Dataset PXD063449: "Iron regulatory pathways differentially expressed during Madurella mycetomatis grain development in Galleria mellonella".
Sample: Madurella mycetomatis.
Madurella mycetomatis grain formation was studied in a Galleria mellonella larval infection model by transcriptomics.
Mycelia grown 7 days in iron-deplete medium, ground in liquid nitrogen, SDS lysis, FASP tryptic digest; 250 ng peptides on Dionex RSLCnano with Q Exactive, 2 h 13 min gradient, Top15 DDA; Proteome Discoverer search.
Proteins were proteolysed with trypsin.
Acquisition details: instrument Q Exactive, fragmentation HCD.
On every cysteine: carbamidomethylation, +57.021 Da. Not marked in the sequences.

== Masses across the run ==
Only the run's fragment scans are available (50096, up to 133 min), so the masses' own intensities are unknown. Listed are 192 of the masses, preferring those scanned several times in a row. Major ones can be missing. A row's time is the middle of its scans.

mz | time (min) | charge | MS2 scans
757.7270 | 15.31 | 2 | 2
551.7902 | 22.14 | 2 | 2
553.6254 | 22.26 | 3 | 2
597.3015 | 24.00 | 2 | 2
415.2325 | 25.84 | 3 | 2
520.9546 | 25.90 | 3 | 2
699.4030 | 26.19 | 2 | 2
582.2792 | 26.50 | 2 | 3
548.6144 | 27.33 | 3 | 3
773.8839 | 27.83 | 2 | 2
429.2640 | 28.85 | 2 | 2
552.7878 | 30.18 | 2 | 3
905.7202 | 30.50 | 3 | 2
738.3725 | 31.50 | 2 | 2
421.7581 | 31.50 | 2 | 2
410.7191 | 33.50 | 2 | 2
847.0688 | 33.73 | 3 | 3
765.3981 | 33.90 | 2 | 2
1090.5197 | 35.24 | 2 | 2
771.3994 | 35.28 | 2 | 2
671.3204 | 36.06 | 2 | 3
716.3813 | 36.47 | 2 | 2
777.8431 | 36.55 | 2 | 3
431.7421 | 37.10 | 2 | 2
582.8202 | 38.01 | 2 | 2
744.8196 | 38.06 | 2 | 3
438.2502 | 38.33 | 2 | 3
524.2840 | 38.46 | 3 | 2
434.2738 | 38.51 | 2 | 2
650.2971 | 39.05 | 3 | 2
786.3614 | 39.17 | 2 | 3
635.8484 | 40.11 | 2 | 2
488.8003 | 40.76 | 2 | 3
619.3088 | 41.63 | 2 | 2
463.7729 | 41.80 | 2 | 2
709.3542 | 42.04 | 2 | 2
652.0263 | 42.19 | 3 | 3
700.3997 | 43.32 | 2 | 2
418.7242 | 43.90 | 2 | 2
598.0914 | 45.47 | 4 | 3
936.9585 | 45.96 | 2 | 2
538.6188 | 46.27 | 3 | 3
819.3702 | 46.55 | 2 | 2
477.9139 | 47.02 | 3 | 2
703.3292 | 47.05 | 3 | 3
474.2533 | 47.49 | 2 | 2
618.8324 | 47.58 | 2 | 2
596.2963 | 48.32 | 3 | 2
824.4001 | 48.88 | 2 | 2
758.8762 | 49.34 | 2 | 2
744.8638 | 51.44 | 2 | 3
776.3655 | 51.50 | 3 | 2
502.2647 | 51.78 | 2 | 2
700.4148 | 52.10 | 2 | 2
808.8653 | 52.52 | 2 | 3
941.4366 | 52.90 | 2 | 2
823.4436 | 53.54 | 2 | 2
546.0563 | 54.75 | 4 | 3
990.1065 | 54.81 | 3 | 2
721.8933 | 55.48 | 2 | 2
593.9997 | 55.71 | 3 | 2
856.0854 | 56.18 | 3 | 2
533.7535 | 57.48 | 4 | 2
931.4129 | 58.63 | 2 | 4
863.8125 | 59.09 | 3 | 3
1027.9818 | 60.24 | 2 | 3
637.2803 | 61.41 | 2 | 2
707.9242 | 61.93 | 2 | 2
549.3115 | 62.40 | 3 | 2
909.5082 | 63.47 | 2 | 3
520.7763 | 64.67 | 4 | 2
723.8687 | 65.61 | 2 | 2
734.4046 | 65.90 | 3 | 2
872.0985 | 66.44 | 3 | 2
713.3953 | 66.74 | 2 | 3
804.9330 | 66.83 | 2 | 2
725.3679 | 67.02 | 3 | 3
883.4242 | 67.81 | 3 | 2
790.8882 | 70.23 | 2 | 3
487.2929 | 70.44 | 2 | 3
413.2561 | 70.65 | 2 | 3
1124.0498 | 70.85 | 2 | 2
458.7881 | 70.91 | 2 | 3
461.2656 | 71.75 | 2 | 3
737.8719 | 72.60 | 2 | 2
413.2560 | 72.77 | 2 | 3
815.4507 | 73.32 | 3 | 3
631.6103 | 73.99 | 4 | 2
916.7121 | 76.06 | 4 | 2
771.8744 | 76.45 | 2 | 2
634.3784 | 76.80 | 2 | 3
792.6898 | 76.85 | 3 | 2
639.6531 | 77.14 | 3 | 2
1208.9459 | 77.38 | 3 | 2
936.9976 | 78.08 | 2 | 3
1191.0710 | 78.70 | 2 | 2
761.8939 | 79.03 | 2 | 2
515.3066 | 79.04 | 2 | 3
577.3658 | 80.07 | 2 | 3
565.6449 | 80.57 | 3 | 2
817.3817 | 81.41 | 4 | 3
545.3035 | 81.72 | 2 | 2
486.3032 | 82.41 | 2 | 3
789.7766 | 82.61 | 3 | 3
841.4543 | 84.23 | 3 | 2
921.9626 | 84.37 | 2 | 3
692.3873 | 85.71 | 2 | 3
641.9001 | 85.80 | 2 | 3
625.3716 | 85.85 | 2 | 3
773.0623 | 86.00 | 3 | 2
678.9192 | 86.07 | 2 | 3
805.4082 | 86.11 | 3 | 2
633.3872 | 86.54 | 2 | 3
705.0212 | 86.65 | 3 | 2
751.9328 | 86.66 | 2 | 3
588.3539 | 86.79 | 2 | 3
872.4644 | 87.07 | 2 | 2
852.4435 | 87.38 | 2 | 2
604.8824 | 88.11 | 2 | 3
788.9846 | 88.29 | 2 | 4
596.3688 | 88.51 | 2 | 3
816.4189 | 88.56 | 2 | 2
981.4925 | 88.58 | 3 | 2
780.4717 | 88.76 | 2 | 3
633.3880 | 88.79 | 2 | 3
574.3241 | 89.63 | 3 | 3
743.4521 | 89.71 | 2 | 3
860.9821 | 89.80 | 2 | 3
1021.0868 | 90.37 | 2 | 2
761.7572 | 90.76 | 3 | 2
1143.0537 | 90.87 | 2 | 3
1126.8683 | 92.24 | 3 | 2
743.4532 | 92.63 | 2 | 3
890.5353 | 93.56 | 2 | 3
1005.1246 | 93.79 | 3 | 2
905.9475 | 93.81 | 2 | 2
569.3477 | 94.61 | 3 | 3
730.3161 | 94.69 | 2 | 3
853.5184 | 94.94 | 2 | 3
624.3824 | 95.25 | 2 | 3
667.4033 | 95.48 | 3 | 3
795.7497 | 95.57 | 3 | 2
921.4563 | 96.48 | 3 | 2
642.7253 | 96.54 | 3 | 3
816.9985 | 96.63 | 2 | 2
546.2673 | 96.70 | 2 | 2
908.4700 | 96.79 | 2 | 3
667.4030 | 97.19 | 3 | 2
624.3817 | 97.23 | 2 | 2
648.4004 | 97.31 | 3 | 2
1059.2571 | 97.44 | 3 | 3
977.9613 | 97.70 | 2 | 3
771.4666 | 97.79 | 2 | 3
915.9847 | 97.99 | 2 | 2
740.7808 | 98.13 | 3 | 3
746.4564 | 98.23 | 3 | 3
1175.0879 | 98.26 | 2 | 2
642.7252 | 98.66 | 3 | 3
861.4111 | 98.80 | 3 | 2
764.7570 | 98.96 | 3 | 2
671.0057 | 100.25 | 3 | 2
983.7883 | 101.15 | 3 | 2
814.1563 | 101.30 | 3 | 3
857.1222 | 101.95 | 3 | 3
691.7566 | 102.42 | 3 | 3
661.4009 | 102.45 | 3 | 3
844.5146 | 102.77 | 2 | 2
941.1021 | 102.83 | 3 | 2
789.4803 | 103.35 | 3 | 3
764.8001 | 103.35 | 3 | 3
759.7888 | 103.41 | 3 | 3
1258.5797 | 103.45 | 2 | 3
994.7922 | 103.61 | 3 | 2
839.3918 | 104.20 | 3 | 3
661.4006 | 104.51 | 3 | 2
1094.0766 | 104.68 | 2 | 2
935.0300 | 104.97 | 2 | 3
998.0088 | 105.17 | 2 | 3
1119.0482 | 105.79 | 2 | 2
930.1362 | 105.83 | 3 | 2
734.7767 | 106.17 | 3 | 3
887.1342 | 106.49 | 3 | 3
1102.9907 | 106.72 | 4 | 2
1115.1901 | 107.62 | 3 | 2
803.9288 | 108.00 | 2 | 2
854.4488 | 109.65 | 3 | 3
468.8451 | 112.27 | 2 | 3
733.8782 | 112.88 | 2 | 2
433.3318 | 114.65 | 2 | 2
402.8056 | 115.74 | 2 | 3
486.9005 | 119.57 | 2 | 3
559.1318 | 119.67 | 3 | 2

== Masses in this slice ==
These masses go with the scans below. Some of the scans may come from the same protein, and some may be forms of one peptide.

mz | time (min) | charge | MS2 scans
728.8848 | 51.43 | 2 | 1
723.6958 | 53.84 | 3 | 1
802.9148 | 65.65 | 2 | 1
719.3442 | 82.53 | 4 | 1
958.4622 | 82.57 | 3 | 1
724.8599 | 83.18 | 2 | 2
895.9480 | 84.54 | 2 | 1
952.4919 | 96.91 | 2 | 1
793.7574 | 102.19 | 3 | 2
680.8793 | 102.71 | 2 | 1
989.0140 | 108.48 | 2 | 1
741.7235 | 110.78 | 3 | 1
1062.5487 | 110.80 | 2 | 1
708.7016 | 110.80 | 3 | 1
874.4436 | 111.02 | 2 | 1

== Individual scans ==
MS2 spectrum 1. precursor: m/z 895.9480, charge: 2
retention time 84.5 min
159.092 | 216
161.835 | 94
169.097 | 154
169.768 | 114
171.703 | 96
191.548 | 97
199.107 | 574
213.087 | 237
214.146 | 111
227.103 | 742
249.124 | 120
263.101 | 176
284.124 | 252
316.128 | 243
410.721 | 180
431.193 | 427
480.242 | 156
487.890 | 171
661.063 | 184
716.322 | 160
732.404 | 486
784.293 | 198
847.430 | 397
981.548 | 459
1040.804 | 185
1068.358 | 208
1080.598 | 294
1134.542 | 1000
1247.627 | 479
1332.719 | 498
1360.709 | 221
Sequences that fit:
1. RVFITDDATDLIPEW	good, 90%
Protein: Heat shock protein 90 (MMYC01_207924, A0A175VT02)
Fragment ions: 159.092 imm(W), 316.128 y2-H2O, 431.193 y3, 732.404 b6, 847.430 b7, 1134.542 b10, 1247.627 b11, 1332.719 a12, 1360.709 b12

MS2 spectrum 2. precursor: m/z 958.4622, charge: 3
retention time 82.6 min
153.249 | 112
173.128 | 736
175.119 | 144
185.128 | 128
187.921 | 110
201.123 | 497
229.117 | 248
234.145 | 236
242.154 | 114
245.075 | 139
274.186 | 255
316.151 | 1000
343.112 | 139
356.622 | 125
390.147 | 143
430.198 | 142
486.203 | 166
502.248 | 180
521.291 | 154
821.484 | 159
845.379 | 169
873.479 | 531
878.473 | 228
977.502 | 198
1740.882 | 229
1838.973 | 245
Sequences that fit:
1. SLDLFNEIAEDKEQFDKFYSAFSK with an M+2 precursor	tentative, 55%
Protein: Heat shock protein 90 (MMYC01_207924, A0A175VT02), if the peptide is right
Fragment ions: 173.128 a2, 185.128 int(IA), 201.123 b2, 229.117 int(LD), 234.145 y2, 245.075 int(ED), 316.151 b3, 977.502 y8

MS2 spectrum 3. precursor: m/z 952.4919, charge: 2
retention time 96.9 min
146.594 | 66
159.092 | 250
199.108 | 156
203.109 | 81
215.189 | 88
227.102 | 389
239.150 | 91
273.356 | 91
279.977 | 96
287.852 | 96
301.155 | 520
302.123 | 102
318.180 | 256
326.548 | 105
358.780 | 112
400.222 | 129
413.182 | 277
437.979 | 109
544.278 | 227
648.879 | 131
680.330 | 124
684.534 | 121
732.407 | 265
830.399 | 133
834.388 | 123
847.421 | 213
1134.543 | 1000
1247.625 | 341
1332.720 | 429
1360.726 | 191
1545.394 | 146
Compared with scan 1, this peptide measures about 113.09 Da heavier. Shared peaks include scan 1's b6, b7, b10, b11 and b12. Shifted by that mass: scan 1's y3 to 544.278 (y4 here).
Sequences that fit:
1. RVFITDDATDLIPEWL	good, 90%
Protein: Heat shock protein 90 (MMYC01_207924, A0A175VT02)
Fragment ions: 159.092 imm(W), 199.108 int(PE-CO), 227.102 int(PE), 239.150 b2-NH3, 318.180 y2, 413.182 int(PEW), 544.278 y4, 732.407 b6, 830.399 b7-NH3, 847.421 b7, 1134.543 b10, 1247.625 b11, 1332.720 a12, 1360.726 b12

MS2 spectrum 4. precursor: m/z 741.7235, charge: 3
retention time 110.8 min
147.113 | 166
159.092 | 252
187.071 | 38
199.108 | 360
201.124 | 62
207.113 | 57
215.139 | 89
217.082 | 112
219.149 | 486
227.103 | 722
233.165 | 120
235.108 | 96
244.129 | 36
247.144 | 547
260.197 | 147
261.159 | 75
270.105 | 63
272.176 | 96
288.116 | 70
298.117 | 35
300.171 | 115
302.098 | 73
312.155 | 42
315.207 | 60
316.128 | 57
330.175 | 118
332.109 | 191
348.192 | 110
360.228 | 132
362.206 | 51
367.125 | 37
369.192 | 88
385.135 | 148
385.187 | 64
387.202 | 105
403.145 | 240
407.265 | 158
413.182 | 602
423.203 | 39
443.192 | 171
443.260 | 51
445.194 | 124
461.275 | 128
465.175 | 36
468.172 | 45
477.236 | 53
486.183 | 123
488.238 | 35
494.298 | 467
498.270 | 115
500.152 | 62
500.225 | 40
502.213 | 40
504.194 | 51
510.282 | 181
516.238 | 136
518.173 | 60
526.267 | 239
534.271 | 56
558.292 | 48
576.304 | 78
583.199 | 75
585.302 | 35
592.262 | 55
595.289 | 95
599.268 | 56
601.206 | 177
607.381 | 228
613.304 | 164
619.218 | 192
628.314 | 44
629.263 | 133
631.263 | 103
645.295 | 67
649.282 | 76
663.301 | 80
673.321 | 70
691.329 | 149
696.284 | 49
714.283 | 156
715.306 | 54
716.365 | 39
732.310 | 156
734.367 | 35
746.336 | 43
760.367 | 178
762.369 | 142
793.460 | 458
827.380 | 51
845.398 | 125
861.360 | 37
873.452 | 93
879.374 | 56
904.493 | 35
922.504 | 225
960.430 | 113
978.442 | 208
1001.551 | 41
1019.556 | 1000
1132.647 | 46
Sequences that fit:
1. VFITDDATDLIPEWLSFIK	firm, 99%
Protein: Heat shock protein 90 (MMYC01_207924, A0A175VT02)
Fragment ions: 147.113 y1, 159.092 imm(W), 187.071 int(DA), 199.108 int(PE-CO), 201.124 int(LS), 207.113 int(SF-CO), 215.139 int(IT), 217.082 int(TD), 219.149 a2, 227.103 int(PE), 233.165 int(FI-CO), 235.108 int(SF), 247.144 b2, 260.197 y2, 261.159 int(FI), 272.176 int(WL-CO), 298.117 int(EW-H2O), 300.171 int(WL), 302.098 int(DDA), 316.128 int(EW), 332.109 int(TDD), 348.192 int(LSF), 360.228 b3, 362.206 int(FIT), 369.192 int(WLS-H2O), 387.202 int(WLS), 403.145 int(TDDA), 407.265 y3, 413.182 int(PEW), 445.194 int(ITDD), 461.275 b4, 477.236 int(FITD), 494.298 y4, 510.282 y8^2+, 526.267 int(IPEW), 534.271 int(WLSF), 558.292 b5-H2O, 576.304 b5, 607.381 y5, 673.321 b6-H2O, 691.329 b6, 734.367 a7, 760.367 int(PEWLSF), 762.369 b7, 793.460 y6, 845.398 b8-H2O, 904.493 y7-H2O, 922.504 y7, 960.430 b9-H2O, 978.442 b9, 1001.551 y8-H2O, 1019.556 y8, 1132.647 y9

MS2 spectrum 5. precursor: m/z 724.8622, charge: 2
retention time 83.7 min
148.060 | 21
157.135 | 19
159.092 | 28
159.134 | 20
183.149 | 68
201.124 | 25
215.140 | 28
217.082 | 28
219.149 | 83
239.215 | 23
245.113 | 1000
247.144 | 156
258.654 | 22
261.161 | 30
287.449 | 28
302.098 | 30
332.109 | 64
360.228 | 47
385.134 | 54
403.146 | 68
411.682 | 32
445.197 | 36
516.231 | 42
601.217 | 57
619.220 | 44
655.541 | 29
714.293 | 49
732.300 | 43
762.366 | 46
Compared with scan 4, the neutral mass is about 774.44 Da lighter. The peaks in common include scan 4's b2, b3 and b7. Moved by the same mass: scan 4's y7 to 148.060 (y1 here), y8 to 245.113 (y2 here).
Sequences that fit:
1. VFITDDATDLIPE	fair, 80%
Protein: Heat shock protein 90 (MMYC01_207924, A0A175VT02), if the peptide is right
Fragment ions: 148.060 y1, 215.140 int(IT), 217.082 int(TD), 219.149 a2, 245.113 y2, 247.144 b2, 261.161 int(FI), 302.098 int(DDA), 332.109 int(TDD), 360.228 b3, 403.146 int(TDDA), 762.366 b7

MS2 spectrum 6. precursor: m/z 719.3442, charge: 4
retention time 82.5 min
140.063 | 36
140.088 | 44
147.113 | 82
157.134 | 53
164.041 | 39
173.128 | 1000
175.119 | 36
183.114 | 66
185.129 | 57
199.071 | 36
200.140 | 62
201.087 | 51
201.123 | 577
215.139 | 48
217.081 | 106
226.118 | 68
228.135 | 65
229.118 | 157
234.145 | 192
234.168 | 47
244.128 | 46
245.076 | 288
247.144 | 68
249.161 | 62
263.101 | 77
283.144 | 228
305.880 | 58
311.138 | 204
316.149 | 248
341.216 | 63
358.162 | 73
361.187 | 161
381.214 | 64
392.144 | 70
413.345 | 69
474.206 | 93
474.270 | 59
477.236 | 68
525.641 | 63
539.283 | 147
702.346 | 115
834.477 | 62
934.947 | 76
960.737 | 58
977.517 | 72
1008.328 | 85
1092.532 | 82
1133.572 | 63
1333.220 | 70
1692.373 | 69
Sequences that fit:
1. SLDLFN(deam)EIAEDKEQFDKFYSAFSK with an M+2 precursor	good, 85%
Protein: Heat shock protein 90 (MMYC01_207924, A0A175VT02)
Fragment ions: 147.113 y1, 157.134 int(IA-CO), 173.128 a2, 183.114 b2-H2O, 185.129 int(IA), 201.087 int(AE), 201.123 b2, 217.081 int(N(deam)E-CO), 229.118 int(LD), 234.145 y2, 244.128 int(DK), 245.076 int(N(deam)E), 263.101 int(FN(deam)), 283.144 int(FY-CO), 311.138 int(FY), 316.149 b3, 358.162 int(N(deam)EI), 381.214 y3, 392.144 int(FN(deam)E), 539.283 y5, 702.346 y6, 934.947 y15^2+, 977.517 y8, 1092.532 y9

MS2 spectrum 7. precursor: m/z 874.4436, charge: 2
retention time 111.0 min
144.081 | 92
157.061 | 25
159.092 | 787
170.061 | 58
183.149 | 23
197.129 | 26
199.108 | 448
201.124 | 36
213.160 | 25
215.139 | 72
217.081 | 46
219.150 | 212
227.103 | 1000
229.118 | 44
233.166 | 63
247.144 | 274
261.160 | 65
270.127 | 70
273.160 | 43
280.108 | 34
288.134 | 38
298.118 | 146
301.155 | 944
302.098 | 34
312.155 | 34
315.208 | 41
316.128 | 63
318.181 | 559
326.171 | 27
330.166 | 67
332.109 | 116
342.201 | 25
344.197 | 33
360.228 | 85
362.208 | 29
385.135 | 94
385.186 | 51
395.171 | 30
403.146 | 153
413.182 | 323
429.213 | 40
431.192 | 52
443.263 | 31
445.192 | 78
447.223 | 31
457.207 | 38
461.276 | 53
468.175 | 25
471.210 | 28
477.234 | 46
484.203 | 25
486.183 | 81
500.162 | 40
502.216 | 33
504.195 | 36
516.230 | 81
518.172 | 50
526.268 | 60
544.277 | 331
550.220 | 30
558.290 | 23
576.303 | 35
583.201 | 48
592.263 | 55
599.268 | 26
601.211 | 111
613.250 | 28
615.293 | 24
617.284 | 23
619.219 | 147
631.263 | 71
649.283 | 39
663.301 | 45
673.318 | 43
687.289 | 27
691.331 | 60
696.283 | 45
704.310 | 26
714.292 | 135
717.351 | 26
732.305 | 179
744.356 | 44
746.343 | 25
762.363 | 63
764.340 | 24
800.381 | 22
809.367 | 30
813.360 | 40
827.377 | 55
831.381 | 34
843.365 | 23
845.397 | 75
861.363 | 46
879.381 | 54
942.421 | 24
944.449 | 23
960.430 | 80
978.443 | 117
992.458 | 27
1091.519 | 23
Against scan 3, this peptide measures about 156.10 Da lighter. Shared peaks include scan 3's y2 and y4. Moved by the same mass: that scan's b6 to 576.303 (b5 here), b7 to 691.331 (b6 here), b10 to 978.443 (b9 here), b11 to 1091.519 (b10 here).
Sequences that fit:
1. VFITDDATDLIPEWL	firm, 99%
Protein: Heat shock protein 90 (MMYC01_207924, A0A175VT02)
Fragment ions: 159.092 imm(W), 219.150 a2, 247.144 b2, 302.098 int(DDA), 312.155 int(ITD-H2O), 318.181 y2, 330.166 int(ITD), 332.109 int(TDD), 342.201 int(DLI), 344.197 int(FIT-H2O), 360.228 b3, 362.208 int(FIT), 395.171 int(PEW-H2O), 403.146 int(TDDA), 413.182 int(PEW), 429.213 y3-H2O, 443.263 b4-H2O, 445.192 int(ITDD), 447.223 y3, 461.276 b4, 477.234 int(FITD), 526.268 y4-H2O, 544.277 y4, 558.290 b5-H2O, 576.303 b5, 673.318 b6-H2O, 691.331 b6, 744.356 b7-H2O, 762.363 b7, 845.397 b8-H2O, 960.430 b9-H2O, 978.443 b9, 1091.519 b10

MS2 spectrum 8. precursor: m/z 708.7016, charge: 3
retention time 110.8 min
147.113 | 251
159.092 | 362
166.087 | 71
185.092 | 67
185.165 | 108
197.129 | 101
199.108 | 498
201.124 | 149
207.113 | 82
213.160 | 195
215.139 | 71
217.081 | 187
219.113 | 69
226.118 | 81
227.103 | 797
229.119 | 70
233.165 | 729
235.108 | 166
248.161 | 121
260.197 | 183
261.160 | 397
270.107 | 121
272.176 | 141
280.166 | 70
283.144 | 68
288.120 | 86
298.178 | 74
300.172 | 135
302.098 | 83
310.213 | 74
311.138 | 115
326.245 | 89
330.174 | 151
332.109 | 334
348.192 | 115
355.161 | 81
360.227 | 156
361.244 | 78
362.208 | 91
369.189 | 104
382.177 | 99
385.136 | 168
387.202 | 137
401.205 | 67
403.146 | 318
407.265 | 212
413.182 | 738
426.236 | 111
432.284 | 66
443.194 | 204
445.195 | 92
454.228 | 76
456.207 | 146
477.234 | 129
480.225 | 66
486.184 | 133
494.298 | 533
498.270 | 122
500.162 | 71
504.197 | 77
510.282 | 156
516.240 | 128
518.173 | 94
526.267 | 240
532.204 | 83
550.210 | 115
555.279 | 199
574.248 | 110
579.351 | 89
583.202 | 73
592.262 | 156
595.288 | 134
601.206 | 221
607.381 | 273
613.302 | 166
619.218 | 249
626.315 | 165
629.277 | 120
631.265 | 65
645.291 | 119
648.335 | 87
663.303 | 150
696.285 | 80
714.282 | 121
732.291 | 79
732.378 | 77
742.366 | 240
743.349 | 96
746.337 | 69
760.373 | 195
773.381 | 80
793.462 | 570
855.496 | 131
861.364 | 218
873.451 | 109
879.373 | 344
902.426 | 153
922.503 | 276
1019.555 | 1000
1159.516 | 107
Compared with scan 4, the neutral mass is about 99.07 Da lighter. The peaks in common include scan 4's y2, y3, y4, y5, y6, y7, y8 and y8^2+. Moved by the same mass: scan 4's b3 to 261.160 (b2 here), b4 to 362.208 (b3 here), b5 to 477.234 (b4 here), b6 to 592.262 (b5 here), b7 to 663.303 (b6 here).
Sequences that fit:
1. FITDDATDLIPEWLSFIK	firm, 99%
Protein: Heat shock protein 90 (MMYC01_207924, A0A175VT02)
Fragment ions: 147.113 y1, 159.092 imm(W), 233.165 a2, 260.197 y2, 261.160 b2, 270.107 int(DAT-H2O), 288.120 int(DAT), 302.098 int(DDA), 332.109 int(TDD), 348.192 int(LSF), 362.208 b3, 369.189 int(WLS-H2O), 387.202 int(WLS), 401.205 int(ATDL), 403.146 int(TDDA), 407.265 y3, 413.182 int(PEW), 445.195 int(ITDD), 477.234 b4, 494.298 y4, 510.282 y8^2+, 526.267 int(IPEW), 574.248 b5-H2O, 592.262 b5, 607.381 y5, 613.302 int(PEWLS), 645.291 b6-H2O, 663.303 b6, 746.337 b7-H2O, 793.462 y6, 861.364 b8-H2O, 879.373 b8, 922.503 y7, 1019.555 y8

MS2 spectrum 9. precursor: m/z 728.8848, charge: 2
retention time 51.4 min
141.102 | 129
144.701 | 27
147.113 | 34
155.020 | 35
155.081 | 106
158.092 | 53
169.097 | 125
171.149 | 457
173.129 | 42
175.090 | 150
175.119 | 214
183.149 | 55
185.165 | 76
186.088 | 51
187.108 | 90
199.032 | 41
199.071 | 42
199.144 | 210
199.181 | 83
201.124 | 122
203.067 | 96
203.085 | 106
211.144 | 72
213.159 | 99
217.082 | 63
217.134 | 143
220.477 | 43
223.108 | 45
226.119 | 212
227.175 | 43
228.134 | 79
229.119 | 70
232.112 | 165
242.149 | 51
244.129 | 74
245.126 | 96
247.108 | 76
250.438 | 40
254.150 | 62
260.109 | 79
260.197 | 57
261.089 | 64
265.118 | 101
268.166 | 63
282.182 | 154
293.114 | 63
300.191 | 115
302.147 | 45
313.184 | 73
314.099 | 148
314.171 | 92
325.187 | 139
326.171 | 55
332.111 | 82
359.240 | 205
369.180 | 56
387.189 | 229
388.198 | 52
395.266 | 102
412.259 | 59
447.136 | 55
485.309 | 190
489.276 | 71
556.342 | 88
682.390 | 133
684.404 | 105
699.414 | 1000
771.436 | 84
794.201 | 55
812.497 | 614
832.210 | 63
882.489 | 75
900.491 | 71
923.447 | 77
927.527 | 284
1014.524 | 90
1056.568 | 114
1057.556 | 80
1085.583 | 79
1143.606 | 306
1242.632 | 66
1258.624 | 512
Sequences that fit:
1. VVDSEDLPLNLSR	firm, 99%
Protein: Heat shock protein 90 (MMYC01_207924, A0A175VT02)
Fragment ions: 158.092 y1-NH3, 171.149 a2, 173.129 int(LS-CO), 175.119 y1, 183.149 int(LP-CO), 199.071 int(SE-H2O), 199.144 b2, 201.124 int(LS), 203.067 int(DS), 211.144 int(LP), 217.082 int(SE), 228.134 int(LN), 229.119 int(DL), 245.126 y2-NH3, 314.099 int(DSE-H2O), 314.171 b3, 325.187 int(PLN), 326.171 int(DLP), 332.111 int(DSE), 447.136 int(DSED), 489.276 y4, 682.390 y6-NH3, 699.414 y6, 812.497 y7, 927.527 y8, 1056.568 y9, 1143.606 y10, 1258.624 y11

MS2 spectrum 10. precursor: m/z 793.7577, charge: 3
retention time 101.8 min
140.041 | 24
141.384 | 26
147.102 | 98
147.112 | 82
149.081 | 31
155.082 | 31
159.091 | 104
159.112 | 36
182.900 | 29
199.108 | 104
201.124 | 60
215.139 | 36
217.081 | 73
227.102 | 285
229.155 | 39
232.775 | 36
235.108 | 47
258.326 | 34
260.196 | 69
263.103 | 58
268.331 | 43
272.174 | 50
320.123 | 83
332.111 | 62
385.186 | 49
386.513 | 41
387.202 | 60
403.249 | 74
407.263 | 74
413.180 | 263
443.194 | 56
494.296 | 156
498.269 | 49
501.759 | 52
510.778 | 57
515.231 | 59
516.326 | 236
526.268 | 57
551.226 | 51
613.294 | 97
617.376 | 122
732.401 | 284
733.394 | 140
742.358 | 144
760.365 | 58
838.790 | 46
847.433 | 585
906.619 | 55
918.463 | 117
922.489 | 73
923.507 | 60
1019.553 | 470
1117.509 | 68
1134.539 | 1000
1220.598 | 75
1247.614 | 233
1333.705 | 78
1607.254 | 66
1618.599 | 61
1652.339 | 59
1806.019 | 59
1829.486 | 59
Relative to scan 4, this peptide measures about 156.10 Da heavier. The peaks in common include scan 4's y1, y2, y3, y4, y7 and y8. Moved by the same mass: that scan's b2 to 403.249 (b3 here), b3 to 516.326 (b4 here), b4 to 617.376 (b5 here), b5 to 732.401 (b6 here), b6 to 847.433 (b7 here).
Sequences that fit:
1. RVFITDDATDLIPEWLSFIK	firm, 99%
Protein: Heat shock protein 90 (MMYC01_207924, A0A175VT02)
Fragment ions: 147.112 y1, 159.091 imm(W), 199.108 int(PE-CO), 201.124 int(LS), 215.139 int(IT), 217.081 int(TD), 227.102 int(PE), 235.108 int(SF), 260.196 y2, 387.202 int(WLS), 403.249 b3, 407.263 y3, 413.180 int(PEW), 494.296 y4, 501.759 y8-NH3^2+, 516.326 b4, 526.268 int(IPEW), 613.294 int(PEWLS), 617.376 b5, 732.401 b6, 760.365 int(PEWLSF), 847.433 b7, 918.463 b8, 922.489 y7, 1019.553 y8, 1117.509 b10-NH3, 1134.539 b10, 1247.614 b11

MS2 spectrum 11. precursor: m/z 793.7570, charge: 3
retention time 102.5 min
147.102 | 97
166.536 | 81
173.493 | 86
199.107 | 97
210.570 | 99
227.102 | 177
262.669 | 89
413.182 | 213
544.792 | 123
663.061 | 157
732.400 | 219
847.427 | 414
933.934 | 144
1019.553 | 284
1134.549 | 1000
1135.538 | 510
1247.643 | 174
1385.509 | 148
Same precursor as scan 10. The peaks in common include scan 10's b6, b7, b10 and y8.
Sequences that fit:
1. RVFITDDATDLIPEWLSFIK	good, 90%
Protein: Heat shock protein 90 (MMYC01_207924, A0A175VT02)
Fragment ions: 199.107 int(PE-CO), 227.102 int(PE), 413.182 int(PEW), 732.400 b6, 847.427 b7, 1019.553 y8, 1134.549 b10

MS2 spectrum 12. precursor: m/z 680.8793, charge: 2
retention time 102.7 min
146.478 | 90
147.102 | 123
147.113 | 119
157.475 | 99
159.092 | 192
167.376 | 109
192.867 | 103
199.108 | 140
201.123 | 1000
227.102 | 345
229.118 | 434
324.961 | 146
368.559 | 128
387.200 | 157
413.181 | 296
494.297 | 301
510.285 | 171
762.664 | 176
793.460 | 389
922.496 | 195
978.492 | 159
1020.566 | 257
Against scan 8, the neutral mass is about 763.34 Da lighter. The peaks in common include that scan's y1, y4, y6, y7 and y8^2+.
Sequences that fit:
1. DLIPEWLSFIK	firm, 99%
Protein: Heat shock protein 90 (MMYC01_207924, A0A175VT02)
Fragment ions: 147.113 y1, 159.092 imm(W), 199.108 int(PE-CO), 201.123 a2, 227.102 int(PE), 229.118 b2, 387.200 int(WLS), 413.181 int(PEW), 494.297 y4, 510.285 y8^2+, 793.460 y6, 922.496 y7

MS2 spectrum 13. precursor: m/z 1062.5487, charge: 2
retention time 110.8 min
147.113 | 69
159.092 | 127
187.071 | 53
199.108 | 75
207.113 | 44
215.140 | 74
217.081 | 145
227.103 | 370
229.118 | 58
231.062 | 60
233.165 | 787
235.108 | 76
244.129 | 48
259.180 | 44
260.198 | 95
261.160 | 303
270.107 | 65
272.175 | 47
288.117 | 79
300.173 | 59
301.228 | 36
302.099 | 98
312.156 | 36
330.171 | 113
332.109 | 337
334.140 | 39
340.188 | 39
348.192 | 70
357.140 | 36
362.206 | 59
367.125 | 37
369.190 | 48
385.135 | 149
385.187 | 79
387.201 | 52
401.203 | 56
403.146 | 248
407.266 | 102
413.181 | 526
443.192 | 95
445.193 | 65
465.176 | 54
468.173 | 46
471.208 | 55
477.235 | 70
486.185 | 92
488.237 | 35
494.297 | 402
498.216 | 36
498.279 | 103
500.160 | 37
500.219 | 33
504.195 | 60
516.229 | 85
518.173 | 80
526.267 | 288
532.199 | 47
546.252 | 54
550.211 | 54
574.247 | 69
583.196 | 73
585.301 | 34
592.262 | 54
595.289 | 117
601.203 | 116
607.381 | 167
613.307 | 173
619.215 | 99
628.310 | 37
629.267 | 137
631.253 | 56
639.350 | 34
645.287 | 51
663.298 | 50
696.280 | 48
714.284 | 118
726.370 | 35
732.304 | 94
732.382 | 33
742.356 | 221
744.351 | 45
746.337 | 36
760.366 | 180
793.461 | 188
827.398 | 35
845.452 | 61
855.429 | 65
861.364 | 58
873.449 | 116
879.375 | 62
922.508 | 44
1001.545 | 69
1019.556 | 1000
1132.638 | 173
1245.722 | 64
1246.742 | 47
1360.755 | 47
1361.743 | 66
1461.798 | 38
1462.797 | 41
Same neutral mass as scan 8, at another charge and at about the same time. Shared peaks include that scan's y1, y2, y3, y4, y5, y6, y7 and y8.
Sequences that fit:
1. FITDDATDLIPEWLSFIK	firm, 99%
Protein: Heat shock protein 90 (MMYC01_207924, A0A175VT02)
Fragment ions: 147.113 y1, 159.092 imm(W), 233.165 a2, 260.198 y2, 261.160 b2, 270.107 int(DAT-H2O), 288.117 int(DAT), 302.099 int(DDA), 332.109 int(TDD), 340.188 int(IPE), 348.192 int(LSF), 362.206 b3, 369.190 int(WLS-H2O), 387.201 int(WLS), 401.203 int(ATDL), 403.146 int(TDDA), 407.266 y3, 413.181 int(PEW), 445.193 int(ITDD), 477.235 b4, 494.297 y4, 526.267 int(IPEW), 574.247 b5-H2O, 592.262 b5, 607.381 y5, 645.287 b6-H2O, 663.298 b6, 746.337 b7-H2O, 760.366 int(PEWLSF), 793.461 y6, 861.364 b8-H2O, 879.375 b8, 922.508 y7, 1001.545 y8-H2O, 1019.556 y8, 1132.638 y9, 1245.722 y10, 1360.755 y11, 1461.798 y12, 1462.797 y12 M+1

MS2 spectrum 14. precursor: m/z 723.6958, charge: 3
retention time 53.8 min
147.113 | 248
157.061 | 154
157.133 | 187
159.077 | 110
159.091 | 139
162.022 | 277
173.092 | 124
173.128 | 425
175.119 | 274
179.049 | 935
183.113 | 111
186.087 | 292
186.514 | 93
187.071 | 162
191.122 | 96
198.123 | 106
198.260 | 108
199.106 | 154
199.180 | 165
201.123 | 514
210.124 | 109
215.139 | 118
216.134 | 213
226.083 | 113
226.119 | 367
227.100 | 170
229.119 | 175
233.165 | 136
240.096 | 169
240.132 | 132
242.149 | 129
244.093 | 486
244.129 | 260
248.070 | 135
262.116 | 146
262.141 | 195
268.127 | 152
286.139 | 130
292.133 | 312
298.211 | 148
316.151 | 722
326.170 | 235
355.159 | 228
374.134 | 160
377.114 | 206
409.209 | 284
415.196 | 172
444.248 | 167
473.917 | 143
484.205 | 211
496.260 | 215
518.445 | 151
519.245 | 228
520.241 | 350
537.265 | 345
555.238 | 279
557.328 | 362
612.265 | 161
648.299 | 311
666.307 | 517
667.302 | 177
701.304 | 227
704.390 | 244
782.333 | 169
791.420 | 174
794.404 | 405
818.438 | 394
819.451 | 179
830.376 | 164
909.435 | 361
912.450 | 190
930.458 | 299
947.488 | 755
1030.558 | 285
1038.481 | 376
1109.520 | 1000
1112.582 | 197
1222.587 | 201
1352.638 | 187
Sequences that fit:
1. KSLDLFNEIAEDKEQFDK	firm, 99%
Protein: Heat shock protein 90 (MMYC01_207924, A0A175VT02)
Fragment ions: 147.113 y1, 198.123 b2-H2O, 199.106 b2-NH3, 216.134 b2, 244.129 y2-H2O, 262.141 y2, 316.151 int(SLD), 409.209 y3, 444.248 b4, 520.241 y4-NH3, 537.265 y4, 557.328 b5, 648.299 y5-H2O, 666.307 y5, 704.390 b6, 794.404 y6, 818.438 b7, 909.435 y7, 930.458 b8-NH3, 947.488 b8, 1038.481 y8, 1109.520 y9, 1222.587 y10

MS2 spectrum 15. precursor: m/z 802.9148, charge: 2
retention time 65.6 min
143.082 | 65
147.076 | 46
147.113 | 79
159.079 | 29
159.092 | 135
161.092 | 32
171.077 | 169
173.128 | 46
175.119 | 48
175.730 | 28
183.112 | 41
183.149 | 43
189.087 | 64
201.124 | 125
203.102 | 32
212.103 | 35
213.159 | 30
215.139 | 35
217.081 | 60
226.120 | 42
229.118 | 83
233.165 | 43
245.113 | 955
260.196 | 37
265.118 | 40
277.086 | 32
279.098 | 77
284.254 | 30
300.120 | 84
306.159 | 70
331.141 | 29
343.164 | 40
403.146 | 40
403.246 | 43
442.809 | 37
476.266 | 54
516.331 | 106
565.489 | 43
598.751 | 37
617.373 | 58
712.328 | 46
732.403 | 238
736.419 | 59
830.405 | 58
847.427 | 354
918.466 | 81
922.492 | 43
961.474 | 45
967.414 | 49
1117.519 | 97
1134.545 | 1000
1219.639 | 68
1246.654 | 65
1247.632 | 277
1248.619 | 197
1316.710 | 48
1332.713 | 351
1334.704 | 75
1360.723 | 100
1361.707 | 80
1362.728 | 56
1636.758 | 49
Against scan 1, this peptide measures about 186.07 Da lighter. The peaks in common include that scan's b6, b7, b10, b11 and b12.
Sequences that fit:
1. RVFITDDATDLIPE	firm, 99%
Protein: Heat shock protein 90 (MMYC01_207924, A0A175VT02)
Fragment ions: 189.087 int(TD-CO), 201.124 int(DL-CO), 215.139 int(IT), 217.081 int(TD), 229.118 int(DL), 245.113 y2, 403.146 int(TDDA), 403.246 b3, 516.331 b4, 617.373 b5, 732.403 b6, 830.405 b7-NH3, 847.427 b7, 918.466 b8, 1117.519 b10-NH3, 1134.545 b10, 1219.639 a11, 1247.632 b11, 1332.713 a12, 1360.723 b12

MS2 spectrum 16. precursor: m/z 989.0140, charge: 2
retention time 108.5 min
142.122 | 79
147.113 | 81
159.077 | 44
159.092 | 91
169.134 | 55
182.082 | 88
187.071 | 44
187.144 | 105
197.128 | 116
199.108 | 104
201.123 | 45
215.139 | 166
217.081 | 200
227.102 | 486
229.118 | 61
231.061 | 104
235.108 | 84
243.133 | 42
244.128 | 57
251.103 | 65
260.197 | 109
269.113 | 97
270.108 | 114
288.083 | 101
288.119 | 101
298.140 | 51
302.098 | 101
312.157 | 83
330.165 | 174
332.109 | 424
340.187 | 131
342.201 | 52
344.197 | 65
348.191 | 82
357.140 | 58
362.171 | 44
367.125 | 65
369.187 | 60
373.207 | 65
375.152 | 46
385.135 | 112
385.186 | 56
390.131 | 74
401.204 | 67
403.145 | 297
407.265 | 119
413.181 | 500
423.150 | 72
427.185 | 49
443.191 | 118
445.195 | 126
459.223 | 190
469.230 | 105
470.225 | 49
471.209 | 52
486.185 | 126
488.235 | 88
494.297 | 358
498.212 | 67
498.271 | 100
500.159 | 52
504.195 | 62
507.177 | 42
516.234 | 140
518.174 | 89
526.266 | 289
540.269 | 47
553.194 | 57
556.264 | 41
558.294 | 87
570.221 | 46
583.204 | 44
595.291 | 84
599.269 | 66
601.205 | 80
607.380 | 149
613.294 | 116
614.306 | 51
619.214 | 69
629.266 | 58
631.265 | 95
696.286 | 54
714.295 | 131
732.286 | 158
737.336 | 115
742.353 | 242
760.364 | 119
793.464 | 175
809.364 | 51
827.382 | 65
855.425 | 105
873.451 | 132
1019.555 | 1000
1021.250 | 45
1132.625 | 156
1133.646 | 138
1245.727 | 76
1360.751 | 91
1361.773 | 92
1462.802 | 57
Against scan 13, this peptide measures about 147.07 Da lighter. Shared peaks include that scan's y2, y3, y4, y5, y6, y8, y10 and y11. Shifted by that mass: scan 13's b3 to 215.139 (b2 here), b4 to 330.165 (b3 here), b5 to 445.195 (b4 here), b6 to 516.234 (b5 here).
Sequences that fit:
1. ITDDATDLIPEWLSFIK	firm, 99%
Protein: Heat shock protein 90 (MMYC01_207924, A0A175VT02)
Fragment ions: 147.113 y1, 159.092 imm(W), 187.144 a2, 197.128 b2-H2O, 215.139 b2, 260.197 y2, 270.108 int(DAT-H2O), 288.119 int(DAT), 302.098 int(DDA), 312.157 b3-H2O, 330.165 b3, 332.109 int(TDD), 340.187 int(IPE), 342.201 int(DLI), 348.191 int(LSF), 401.204 int(ATDL), 403.145 int(TDDA), 407.265 y3, 413.181 int(PEW), 427.185 b4-H2O, 445.195 b4, 488.235 a5, 494.297 y4, 516.234 b5, 526.266 int(IPEW), 599.269 b6-H2O, 607.380 y5, 613.294 int(PEWLS), 714.295 b7-H2O, 760.364 int(PEWLSF), 793.464 y6, 827.382 b8-H2O, 1019.555 y8, 1245.727 y10, 1360.751 y11

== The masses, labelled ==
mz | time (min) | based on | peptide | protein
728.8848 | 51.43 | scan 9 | VVDSEDLPLNLSR | Heat shock protein 90 (A0A175VT02)
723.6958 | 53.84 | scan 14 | KSLDLFNEIAEDKEQFDK | Heat shock protein 90 (A0A175VT02)
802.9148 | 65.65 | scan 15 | RVFITDDATDLIPE | Heat shock protein 90 (A0A175VT02)
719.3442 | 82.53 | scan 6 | SLDLFN(deam)EIAEDKEQFDKFYSAFSK with an M+2 precursor | Heat shock protein 90 (A0A175VT02)
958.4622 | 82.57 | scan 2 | SLDLFNEIAEDKEQFDKFYSAFSK with an M+2 precursor (uncertain) | Heat shock protein 90 (A0A175VT02), if the peptide is right
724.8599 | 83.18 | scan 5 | VFITDDATDLIPE (uncertain) | Heat shock protein 90 (A0A175VT02), if the peptide is right
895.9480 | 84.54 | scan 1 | RVFITDDATDLIPEW | Heat shock protein 90 (A0A175VT02)
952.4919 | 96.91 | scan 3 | RVFITDDATDLIPEWL | Heat shock protein 90 (A0A175VT02)
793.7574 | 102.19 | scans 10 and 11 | RVFITDDATDLIPEWLSFIK | Heat shock protein 90 (A0A175VT02)
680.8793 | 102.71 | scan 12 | DLIPEWLSFIK | Heat shock protein 90 (A0A175VT02)
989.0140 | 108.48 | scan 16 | ITDDATDLIPEWLSFIK | Heat shock protein 90 (A0A175VT02)
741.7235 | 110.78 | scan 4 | VFITDDATDLIPEWLSFIK | Heat shock protein 90 (A0A175VT02)
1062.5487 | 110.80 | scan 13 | FITDDATDLIPEWLSFIK | Heat shock protein 90 (A0A175VT02)
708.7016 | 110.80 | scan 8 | FITDDATDLIPEWLSFIK | Heat shock protein 90 (A0A175VT02)
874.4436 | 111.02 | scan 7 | VFITDDATDLIPEWL | Heat shock protein 90 (A0A175VT02)

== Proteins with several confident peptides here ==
- Scans 1, 3, 4, 6, 7, 8, 9, 10, 11, 12, 13, 14, 15 and 16: 12 peptides of Heat shock protein 90 (MMYC01_207924, A0A175VT02). These scans cover residues 341-360, 362-374 and 393-417 of its 703 residues. Scans 2 and 5 may belong here too.